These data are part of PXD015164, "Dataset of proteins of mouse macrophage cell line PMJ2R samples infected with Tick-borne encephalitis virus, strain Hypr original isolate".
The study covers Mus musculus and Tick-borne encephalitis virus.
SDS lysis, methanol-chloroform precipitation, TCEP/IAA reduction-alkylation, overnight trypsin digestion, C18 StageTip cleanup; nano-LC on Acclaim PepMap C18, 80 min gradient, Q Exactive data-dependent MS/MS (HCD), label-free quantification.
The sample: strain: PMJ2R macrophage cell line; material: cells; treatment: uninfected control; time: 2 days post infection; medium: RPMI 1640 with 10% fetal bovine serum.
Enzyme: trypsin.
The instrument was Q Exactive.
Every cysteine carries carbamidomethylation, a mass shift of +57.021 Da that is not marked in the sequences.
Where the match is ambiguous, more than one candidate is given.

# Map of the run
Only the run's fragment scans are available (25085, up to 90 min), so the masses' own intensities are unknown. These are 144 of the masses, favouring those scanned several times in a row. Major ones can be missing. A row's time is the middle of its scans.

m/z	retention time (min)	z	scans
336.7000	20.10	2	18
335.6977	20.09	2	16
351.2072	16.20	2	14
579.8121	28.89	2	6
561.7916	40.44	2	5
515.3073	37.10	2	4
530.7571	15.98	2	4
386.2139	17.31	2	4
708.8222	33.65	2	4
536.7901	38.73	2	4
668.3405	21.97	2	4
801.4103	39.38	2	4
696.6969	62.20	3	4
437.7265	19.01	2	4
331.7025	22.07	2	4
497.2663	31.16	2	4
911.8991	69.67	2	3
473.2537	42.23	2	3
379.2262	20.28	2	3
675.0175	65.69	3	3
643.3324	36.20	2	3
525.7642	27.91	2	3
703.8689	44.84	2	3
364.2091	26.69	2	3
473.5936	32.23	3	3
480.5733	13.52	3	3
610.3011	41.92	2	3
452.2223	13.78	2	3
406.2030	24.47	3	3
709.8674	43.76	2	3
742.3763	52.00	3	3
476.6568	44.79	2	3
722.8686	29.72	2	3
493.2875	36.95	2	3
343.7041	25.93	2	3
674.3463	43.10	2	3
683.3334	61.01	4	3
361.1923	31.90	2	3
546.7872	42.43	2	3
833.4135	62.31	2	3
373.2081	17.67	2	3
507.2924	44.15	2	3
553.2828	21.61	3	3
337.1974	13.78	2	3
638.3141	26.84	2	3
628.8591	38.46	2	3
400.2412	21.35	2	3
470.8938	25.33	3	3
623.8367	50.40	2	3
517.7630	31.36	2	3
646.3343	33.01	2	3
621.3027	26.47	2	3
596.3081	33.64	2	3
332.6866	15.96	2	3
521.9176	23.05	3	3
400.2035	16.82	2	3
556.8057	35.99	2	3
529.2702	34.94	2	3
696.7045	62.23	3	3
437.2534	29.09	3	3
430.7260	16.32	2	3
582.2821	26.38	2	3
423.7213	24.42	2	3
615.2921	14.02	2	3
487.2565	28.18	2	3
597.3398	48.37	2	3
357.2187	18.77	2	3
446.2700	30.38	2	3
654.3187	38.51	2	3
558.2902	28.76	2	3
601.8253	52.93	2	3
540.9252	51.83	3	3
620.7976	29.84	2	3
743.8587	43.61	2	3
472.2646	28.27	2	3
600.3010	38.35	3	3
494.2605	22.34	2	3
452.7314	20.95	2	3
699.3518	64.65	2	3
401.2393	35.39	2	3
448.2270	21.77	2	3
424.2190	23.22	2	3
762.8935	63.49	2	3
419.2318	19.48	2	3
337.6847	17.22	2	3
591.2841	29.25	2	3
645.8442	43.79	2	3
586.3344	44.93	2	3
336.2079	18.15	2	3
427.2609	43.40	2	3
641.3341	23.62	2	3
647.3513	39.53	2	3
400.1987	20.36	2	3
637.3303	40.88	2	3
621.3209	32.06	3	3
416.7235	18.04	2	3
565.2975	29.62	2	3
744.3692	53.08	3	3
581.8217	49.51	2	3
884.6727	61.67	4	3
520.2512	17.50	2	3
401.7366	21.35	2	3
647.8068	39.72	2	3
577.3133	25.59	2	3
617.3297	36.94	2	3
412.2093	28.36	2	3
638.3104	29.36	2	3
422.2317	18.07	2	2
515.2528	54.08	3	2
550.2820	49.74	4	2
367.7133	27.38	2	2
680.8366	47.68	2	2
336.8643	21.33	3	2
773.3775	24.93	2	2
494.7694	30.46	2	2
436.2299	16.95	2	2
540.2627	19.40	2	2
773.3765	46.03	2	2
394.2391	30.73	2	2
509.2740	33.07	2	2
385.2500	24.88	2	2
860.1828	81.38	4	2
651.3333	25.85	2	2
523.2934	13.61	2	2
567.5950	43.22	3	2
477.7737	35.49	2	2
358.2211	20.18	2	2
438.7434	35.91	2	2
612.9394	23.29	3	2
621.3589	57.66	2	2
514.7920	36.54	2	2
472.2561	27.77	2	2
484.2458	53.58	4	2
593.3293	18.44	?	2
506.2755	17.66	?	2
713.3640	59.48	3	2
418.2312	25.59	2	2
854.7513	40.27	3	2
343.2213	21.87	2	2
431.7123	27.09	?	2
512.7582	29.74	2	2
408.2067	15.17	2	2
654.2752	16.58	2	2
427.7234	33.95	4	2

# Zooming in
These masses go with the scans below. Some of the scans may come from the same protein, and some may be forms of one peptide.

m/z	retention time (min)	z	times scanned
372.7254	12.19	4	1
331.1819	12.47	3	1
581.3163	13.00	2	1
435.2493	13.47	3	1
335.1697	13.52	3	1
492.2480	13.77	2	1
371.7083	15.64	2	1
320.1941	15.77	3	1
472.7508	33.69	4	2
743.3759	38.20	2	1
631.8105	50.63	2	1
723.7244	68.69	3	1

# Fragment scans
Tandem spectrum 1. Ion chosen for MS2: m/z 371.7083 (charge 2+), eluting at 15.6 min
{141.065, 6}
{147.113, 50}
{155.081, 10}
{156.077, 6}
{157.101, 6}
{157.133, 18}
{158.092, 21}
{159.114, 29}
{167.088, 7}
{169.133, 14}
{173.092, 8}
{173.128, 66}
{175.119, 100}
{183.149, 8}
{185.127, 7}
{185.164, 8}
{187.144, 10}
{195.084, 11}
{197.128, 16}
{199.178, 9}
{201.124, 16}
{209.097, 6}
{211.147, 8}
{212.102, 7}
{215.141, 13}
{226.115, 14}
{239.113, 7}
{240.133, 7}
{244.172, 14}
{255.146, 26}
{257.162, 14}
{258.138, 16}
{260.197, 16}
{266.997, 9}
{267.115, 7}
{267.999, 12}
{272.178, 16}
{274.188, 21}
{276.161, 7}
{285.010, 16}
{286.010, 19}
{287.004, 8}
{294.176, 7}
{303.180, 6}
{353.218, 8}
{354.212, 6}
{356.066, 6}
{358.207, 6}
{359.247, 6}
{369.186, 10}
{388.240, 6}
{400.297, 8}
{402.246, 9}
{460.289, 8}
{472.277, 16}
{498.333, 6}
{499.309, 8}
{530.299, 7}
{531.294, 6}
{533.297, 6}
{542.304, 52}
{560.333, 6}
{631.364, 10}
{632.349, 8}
Peptide: GPNVDIK
How sure: 80%
From: AHNAK nucleoprotein (Ahnak, E9Q616), if the peptide is right
Matched peaks: y1 (147.113), y2 (260.197), b2 (155.081)

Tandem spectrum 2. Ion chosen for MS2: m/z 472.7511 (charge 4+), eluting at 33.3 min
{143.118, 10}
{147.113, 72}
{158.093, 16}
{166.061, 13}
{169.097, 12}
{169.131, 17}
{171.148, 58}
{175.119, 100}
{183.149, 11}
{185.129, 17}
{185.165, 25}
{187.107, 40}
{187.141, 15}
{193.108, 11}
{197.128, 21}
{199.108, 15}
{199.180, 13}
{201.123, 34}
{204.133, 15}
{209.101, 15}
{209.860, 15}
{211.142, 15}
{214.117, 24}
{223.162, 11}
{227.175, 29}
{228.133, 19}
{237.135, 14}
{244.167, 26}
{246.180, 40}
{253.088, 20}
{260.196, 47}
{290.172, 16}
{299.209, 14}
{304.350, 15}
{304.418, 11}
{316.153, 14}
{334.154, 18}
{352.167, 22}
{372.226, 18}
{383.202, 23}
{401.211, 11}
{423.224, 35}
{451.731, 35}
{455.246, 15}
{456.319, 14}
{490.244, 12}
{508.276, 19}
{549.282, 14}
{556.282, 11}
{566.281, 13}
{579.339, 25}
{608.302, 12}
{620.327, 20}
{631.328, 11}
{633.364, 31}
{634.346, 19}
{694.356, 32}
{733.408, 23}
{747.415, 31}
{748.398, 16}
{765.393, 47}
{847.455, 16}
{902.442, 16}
Peptide: IITVM(+15.99)GARQHAWFWR
How sure: 90%
From: RIB43A domain with coiled-coils 2 (Ribc2, A0A2R8VJV6)
Matched peaks: y1 (175.119), y3 (508.276), y4 (694.356), y5 (765.393), y5^2 (383.202), y6 (902.442), y6^2 (451.731), b2 (227.175), y1-NH3 (158.093), a2 (199.180)

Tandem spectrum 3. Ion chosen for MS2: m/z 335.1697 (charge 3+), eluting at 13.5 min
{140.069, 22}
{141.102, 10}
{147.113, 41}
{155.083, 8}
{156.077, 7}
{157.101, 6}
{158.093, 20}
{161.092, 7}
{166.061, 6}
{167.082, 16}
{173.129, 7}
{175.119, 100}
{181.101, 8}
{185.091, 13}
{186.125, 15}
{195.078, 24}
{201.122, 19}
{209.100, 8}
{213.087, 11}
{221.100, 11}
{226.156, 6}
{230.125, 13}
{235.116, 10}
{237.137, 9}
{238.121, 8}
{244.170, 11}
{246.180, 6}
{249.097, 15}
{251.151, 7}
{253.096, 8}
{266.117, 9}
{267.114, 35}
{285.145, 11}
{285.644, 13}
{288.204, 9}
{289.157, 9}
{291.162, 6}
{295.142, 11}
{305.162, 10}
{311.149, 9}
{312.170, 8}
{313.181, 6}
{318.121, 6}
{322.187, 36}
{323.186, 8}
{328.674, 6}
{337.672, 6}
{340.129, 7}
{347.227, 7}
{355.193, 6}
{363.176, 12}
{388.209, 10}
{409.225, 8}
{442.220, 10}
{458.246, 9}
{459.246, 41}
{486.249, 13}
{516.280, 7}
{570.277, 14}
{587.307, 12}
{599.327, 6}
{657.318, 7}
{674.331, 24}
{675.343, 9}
Peptide: VETSQHFR
How sure: 99%
From: Lamina-associated polypeptide 2, isoforms beta/delta/epsilon/gamma (Tmpo, Q61029)
Matched peaks: y1 (175.119), y2 (322.187), y3 (459.246), y3^2 (230.125), y4 (587.307), y5 (674.331), y5^2 (337.672), y1-NH3 (158.093), y2-NH3 (305.162), y3-NH3 (442.220), y4-NH3 (570.277), y4-NH3^2 (285.644), y5-NH3 (657.318), a2 (201.122)

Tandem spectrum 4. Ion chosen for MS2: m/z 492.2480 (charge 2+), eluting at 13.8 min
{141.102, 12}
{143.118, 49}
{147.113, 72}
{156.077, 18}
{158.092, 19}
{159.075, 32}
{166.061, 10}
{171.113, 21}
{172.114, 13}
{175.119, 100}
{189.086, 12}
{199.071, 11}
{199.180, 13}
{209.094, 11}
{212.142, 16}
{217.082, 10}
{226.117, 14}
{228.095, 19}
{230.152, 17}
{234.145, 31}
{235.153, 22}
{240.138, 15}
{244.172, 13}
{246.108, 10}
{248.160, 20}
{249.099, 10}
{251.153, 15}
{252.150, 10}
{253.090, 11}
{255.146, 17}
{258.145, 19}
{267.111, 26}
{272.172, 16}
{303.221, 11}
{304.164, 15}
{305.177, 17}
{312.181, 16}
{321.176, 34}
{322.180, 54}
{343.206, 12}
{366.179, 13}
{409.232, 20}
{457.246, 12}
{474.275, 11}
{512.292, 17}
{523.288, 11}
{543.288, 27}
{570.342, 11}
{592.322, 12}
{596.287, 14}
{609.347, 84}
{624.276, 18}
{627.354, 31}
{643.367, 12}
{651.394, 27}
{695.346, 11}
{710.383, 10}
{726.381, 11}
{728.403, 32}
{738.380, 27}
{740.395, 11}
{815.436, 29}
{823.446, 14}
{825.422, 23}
Peptide: SASEPSLHR
How sure: 99%
From: RAF proto-oncogene serine/threonine-protein kinase (Raf1, Q99N57) (or a close relative)
Matched peaks: y1 (175.119), y2 (312.181), y4 (512.292), y5 (609.347), y5^2 (305.177), y6 (738.380), y7 (825.422), b2 (159.075), b3 (246.108), y1-NH3 (158.092), y5-NH3 (592.322), b3-H2O (228.095)

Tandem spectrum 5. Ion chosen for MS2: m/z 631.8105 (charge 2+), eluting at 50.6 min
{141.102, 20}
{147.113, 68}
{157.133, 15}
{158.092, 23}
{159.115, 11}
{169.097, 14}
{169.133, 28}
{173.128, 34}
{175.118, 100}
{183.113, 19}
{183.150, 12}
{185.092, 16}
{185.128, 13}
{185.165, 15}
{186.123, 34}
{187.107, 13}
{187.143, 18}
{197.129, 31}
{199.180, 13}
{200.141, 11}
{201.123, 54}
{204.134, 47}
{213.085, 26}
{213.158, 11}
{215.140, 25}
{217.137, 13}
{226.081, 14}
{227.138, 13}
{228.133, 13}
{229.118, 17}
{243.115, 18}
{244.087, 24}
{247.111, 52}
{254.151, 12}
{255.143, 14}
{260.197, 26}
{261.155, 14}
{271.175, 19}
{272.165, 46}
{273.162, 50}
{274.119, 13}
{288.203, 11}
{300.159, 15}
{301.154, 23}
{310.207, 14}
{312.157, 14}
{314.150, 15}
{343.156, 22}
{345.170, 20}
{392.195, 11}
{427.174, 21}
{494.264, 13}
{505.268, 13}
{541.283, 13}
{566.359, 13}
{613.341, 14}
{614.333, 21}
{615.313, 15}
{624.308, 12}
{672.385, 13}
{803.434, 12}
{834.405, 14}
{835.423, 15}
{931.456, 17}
Peptide: ISMPDVDLNMK
How sure: 99%
From: AHNAK nucleoprotein (Ahnak, E9Q616)
Matched peaks: y1 (147.113), y3 (392.195), y7 (834.405), y8 (931.456), b2 (201.123), b2-H2O (183.113), b3-H2O (314.150), a2 (173.128)

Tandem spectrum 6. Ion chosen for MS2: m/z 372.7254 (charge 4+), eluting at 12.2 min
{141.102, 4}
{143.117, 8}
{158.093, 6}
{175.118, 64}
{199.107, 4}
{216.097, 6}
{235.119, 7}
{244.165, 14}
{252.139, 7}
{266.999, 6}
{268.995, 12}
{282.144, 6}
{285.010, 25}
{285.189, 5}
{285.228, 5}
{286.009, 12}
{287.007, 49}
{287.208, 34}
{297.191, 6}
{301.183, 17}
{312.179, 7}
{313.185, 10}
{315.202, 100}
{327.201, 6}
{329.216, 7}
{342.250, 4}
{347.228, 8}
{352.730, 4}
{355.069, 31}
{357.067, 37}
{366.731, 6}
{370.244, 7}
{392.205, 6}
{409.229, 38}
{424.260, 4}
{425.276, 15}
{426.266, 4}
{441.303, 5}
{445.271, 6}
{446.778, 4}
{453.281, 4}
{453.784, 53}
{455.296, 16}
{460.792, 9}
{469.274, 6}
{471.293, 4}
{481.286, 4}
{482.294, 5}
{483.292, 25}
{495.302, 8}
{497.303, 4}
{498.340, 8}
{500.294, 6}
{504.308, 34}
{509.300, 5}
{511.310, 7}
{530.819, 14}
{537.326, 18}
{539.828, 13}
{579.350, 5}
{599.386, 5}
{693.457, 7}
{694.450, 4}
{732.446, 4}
Peptide: IQGLGHRAARRPR
How sure: 90%
From: Protein polyglycylase TTLL10 (Ttll10, A4Q9F3)
Matched peaks: y1 (175.118), b5 (469.274), b10^2 (530.819), y1-NH3 (158.093), b3-NH3 (282.144)

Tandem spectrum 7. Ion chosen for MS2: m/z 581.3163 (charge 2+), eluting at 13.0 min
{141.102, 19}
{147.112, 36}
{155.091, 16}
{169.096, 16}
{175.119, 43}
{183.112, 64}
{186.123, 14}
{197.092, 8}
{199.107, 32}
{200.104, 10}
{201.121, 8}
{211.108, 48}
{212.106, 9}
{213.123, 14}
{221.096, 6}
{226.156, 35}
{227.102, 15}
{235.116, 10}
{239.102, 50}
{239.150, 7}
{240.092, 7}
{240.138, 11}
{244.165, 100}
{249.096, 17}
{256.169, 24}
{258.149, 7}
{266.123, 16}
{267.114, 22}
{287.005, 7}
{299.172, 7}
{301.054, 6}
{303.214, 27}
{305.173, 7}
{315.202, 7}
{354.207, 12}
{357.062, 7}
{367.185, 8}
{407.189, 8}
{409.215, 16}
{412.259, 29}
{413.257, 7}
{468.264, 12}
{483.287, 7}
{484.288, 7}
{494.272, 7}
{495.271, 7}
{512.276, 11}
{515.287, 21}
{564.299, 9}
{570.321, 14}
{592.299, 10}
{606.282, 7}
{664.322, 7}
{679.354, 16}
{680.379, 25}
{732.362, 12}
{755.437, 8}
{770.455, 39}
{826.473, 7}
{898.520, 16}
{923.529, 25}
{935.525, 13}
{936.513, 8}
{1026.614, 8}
Peptide: QAIVAMMNRK
How sure: 60%
From: Sorting nexin-29 (Snx29, Q9D3S3), if the peptide is right
Matched peaks: y1 (147.112), y2 (303.214), b2 (200.104), b4 (412.259), b5 (483.287), y6-NH3^2 (367.185)

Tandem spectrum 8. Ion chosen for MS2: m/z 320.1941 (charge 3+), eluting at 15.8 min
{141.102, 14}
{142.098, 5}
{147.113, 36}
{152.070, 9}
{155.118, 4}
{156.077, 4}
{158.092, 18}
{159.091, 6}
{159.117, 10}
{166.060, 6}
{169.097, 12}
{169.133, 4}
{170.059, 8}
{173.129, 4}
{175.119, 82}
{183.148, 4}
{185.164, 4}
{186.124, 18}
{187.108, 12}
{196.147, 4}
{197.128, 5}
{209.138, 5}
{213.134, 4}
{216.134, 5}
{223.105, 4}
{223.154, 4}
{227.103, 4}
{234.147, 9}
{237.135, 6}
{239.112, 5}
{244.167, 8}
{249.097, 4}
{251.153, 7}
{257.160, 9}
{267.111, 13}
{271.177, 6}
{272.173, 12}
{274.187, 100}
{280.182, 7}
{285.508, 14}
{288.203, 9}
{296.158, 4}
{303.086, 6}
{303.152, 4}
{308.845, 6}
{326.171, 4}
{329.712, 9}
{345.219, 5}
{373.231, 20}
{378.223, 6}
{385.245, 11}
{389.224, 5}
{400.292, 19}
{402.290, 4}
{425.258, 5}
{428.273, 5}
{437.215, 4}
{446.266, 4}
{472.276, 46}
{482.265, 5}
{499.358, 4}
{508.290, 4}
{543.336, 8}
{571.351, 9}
Peptide: IAVGTAATVR
How sure: 85%
From: G protein-coupled receptor kinase (GRK6, O70296)
Matched peaks: y1 (175.119), y2 (274.187), y4 (446.266), y1-NH3 (158.092), y2-NH3 (257.160)

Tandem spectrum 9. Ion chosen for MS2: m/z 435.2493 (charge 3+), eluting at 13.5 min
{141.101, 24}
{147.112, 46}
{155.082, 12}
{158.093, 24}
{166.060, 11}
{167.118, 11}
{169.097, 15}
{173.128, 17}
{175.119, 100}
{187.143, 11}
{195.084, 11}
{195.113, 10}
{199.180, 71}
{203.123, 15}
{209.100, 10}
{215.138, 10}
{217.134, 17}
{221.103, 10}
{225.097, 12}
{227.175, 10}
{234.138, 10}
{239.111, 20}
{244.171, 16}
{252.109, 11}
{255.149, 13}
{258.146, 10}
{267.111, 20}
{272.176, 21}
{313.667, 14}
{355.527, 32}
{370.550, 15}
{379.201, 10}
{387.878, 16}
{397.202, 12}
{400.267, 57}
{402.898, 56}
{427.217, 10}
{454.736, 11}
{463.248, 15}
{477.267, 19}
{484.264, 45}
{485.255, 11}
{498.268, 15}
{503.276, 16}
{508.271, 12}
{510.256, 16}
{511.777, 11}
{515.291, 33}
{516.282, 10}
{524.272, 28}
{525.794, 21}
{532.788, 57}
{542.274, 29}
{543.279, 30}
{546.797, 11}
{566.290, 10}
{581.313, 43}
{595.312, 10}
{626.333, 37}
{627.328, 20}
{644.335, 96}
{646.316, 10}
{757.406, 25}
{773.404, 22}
Peptide: unidentified

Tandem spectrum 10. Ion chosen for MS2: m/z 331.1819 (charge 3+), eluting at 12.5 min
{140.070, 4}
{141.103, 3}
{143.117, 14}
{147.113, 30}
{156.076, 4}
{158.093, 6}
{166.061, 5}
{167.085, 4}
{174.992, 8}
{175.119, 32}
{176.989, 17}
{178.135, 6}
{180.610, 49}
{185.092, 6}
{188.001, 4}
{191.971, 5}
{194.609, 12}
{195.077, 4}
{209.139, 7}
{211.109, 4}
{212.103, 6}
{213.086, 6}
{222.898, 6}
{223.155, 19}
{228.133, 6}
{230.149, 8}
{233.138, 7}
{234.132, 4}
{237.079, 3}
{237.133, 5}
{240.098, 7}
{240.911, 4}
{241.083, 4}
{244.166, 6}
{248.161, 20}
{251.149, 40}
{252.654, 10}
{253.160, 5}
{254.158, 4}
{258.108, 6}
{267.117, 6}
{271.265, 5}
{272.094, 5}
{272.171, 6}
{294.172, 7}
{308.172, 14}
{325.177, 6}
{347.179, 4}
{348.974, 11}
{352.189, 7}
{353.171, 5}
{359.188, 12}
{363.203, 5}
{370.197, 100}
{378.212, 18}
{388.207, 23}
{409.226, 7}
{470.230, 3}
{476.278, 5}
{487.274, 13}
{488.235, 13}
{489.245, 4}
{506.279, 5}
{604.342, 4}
Peptide: HLHVQETK
How sure: 99%
From: RAF proto-oncogene serine/threonine-protein kinase (Raf1, Q99N57)
Matched peaks: y1 (147.113), y2 (248.161), y5 (604.342), b2 (251.149), b3 (388.207), b3^2 (194.609), b4 (487.274), b5^2 (308.172), y2-H2O (230.149), y3-H2O (359.188), y4-NH3 (488.235), b2-H2O (233.138), b3-H2O (370.197), a2 (223.155), precursor-H2O^3 (325.177), int(HV-CO) (209.139), int(VQ) (228.133), int(HV) (237.133), int(QE-H2O) (240.098), int(QE) (258.108)

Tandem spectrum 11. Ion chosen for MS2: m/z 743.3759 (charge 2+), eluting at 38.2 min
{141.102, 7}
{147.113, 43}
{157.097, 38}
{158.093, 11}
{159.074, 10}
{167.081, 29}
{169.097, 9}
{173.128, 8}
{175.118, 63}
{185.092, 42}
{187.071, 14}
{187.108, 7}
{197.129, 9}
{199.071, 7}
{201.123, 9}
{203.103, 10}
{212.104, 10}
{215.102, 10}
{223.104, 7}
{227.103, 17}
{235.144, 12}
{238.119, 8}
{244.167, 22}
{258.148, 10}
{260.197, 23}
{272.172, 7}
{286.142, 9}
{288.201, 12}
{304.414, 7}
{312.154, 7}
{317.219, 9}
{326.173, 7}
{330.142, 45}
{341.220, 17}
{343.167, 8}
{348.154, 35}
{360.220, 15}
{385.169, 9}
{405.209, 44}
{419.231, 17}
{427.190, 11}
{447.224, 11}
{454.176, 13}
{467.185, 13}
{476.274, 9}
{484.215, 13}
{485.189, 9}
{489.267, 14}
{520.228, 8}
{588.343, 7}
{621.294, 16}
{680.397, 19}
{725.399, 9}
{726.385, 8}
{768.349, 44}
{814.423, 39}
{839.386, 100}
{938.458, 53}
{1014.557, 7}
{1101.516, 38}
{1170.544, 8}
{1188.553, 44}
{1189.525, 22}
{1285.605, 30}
Peptide: ADVDASLPEVEGGVK
How sure: 90%
From: AHNAK nucleoprotein (Ahnak, E9Q616)
Matched peaks: y1 (147.113), y4 (360.220), y5 (489.267), y6 (588.343), y8 (814.423), y10 (1014.557), b2 (187.071), b3 (286.142), a2 (159.074), a3 (258.148)

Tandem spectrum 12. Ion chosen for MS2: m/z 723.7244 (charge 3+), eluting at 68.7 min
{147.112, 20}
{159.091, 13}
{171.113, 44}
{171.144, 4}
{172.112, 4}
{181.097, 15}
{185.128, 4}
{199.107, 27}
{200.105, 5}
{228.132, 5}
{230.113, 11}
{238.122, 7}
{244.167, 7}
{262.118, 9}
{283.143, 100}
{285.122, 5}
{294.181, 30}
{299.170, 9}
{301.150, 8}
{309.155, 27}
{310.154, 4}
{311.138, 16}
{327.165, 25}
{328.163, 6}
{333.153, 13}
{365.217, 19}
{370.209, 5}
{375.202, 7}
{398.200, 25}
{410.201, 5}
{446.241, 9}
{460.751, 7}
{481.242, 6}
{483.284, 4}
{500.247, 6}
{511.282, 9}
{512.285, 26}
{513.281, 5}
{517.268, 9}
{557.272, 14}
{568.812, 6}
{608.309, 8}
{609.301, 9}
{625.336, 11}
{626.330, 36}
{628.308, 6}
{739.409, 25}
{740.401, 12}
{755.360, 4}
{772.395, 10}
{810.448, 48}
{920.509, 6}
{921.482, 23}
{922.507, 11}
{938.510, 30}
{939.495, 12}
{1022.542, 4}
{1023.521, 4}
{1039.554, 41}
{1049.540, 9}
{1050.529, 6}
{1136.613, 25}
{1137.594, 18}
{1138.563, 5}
Peptide: LEEEGEQFVKKIGGIFAFK
How sure: 90%
From: Sterol carrier protein 2 (Scp2, P32020)
Matched peaks: y1 (147.112), y2 (294.181), y3 (365.217), y4 (512.285), y7 (739.409), y7^2 (370.209)

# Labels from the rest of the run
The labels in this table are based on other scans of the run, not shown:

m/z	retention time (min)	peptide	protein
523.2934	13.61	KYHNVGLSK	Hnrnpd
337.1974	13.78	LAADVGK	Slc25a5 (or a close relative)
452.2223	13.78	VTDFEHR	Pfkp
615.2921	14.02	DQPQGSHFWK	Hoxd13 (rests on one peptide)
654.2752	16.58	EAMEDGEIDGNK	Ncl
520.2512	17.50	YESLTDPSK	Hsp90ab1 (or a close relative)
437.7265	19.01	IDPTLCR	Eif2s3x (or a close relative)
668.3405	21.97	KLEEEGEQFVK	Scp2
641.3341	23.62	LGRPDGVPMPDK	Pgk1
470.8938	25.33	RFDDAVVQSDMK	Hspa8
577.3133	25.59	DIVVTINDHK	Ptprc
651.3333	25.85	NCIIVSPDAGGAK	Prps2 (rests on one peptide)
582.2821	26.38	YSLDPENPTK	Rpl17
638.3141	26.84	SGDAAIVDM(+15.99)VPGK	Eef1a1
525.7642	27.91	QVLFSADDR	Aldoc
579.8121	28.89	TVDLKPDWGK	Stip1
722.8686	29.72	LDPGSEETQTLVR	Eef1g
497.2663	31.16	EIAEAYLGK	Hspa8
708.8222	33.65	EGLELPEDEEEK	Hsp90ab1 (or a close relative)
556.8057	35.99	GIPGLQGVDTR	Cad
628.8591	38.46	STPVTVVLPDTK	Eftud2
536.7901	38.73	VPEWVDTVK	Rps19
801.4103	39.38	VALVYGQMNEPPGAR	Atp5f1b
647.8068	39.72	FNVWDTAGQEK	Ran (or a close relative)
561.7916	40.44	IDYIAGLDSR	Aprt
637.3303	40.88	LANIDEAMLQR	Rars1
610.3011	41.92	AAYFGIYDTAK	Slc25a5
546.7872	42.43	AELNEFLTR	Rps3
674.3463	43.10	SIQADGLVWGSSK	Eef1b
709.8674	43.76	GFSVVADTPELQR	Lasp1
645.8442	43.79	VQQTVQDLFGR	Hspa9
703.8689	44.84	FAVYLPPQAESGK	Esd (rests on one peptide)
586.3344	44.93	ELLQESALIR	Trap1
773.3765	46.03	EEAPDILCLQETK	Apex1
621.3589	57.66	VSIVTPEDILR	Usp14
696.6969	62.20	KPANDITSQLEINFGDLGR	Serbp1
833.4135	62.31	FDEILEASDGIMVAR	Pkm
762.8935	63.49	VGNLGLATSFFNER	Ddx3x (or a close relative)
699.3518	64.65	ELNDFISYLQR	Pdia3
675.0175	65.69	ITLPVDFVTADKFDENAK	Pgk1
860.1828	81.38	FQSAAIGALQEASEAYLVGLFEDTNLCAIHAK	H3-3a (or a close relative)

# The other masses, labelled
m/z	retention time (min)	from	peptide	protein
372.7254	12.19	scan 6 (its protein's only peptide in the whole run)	IQGLGHRAARRPR	Ttll10 (rests on one peptide)
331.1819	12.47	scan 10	HLHVQETK	Raf1
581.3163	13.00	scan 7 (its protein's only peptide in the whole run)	QAIVAMMNRK (uncertain)	Snx29, if the peptide is right (rests on one peptide)
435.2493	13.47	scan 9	unknown	-
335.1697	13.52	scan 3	VETSQHFR	Tmpo
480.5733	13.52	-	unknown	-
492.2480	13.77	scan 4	SASEPSLHR	Raf1 (or a close relative)
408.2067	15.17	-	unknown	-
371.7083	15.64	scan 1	GPNVDIK (uncertain)	Ahnak, if the peptide is right
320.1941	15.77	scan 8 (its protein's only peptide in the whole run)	IAVGTAATVR	GRK6 (rests on one peptide)
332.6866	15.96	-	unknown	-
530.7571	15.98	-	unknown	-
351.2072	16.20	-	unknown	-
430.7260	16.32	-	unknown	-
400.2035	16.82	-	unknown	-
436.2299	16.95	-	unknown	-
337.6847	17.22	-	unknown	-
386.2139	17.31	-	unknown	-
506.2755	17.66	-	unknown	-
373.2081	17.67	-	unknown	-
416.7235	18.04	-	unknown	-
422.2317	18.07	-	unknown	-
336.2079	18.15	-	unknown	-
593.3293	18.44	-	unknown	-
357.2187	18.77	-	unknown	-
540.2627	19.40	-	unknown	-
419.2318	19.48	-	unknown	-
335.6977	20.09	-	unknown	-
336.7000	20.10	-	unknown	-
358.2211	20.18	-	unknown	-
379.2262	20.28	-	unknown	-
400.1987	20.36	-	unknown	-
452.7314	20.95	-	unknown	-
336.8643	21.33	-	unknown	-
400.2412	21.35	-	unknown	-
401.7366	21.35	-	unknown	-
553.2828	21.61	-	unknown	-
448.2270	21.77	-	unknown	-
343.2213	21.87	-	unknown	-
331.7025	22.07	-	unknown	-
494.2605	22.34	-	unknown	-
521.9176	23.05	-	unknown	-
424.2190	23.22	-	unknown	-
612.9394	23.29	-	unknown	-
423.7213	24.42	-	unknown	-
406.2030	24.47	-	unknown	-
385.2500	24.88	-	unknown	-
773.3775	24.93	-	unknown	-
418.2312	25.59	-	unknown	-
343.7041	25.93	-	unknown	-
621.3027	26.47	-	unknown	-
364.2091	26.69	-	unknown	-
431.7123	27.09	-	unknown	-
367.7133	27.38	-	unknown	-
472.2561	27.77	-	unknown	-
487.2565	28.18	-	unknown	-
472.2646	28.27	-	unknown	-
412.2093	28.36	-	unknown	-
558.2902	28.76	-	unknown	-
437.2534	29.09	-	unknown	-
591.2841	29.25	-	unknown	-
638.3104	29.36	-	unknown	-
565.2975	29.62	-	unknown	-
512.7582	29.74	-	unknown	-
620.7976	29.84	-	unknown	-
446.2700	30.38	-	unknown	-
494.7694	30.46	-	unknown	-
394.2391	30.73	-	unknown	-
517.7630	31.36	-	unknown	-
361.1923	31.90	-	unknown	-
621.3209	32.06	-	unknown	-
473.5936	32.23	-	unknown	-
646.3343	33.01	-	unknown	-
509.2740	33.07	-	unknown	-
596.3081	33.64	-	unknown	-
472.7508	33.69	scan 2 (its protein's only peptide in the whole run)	IITVM(+15.99)GARQHAWFWR	Ribc2 (rests on one peptide)
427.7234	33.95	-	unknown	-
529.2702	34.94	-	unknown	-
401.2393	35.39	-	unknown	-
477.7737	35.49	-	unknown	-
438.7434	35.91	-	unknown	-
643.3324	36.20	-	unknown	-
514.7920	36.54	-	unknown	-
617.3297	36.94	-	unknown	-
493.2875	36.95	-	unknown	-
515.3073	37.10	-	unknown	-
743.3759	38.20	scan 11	ADVDASLPEVEGGVK	Ahnak
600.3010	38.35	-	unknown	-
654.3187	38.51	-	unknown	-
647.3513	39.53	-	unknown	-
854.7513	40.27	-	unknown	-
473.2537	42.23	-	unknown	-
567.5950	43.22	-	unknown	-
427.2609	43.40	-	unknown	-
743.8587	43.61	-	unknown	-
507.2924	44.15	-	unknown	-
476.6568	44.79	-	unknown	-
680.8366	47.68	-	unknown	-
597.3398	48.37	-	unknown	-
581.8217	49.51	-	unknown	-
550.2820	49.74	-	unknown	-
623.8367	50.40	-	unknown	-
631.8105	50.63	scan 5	ISMPDVDLNMK	Ahnak
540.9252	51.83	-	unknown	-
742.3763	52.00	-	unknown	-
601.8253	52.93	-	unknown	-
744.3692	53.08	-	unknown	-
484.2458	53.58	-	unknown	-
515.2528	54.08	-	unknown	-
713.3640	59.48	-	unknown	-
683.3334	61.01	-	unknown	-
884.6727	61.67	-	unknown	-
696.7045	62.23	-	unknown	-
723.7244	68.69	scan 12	LEEEGEQFVKKIGGIFAFK	Scp2
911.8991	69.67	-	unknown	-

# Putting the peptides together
- Scans 4 and 10: 2 peptides of RAF proto-oncogene serine/threonine-protein kinase (Raf1, Q99N57). These scans cover residues 432-439 and 619-627 of its 648 residues. 1 of the peptides could also come from a close relative.
- Scans 5 and 11: 2 peptides of AHNAK nucleoprotein (Ahnak, E9Q616). These scans cover residues 1194-1204 and 1462-1476 of its 5656 residues. Scan 1 may belong here too.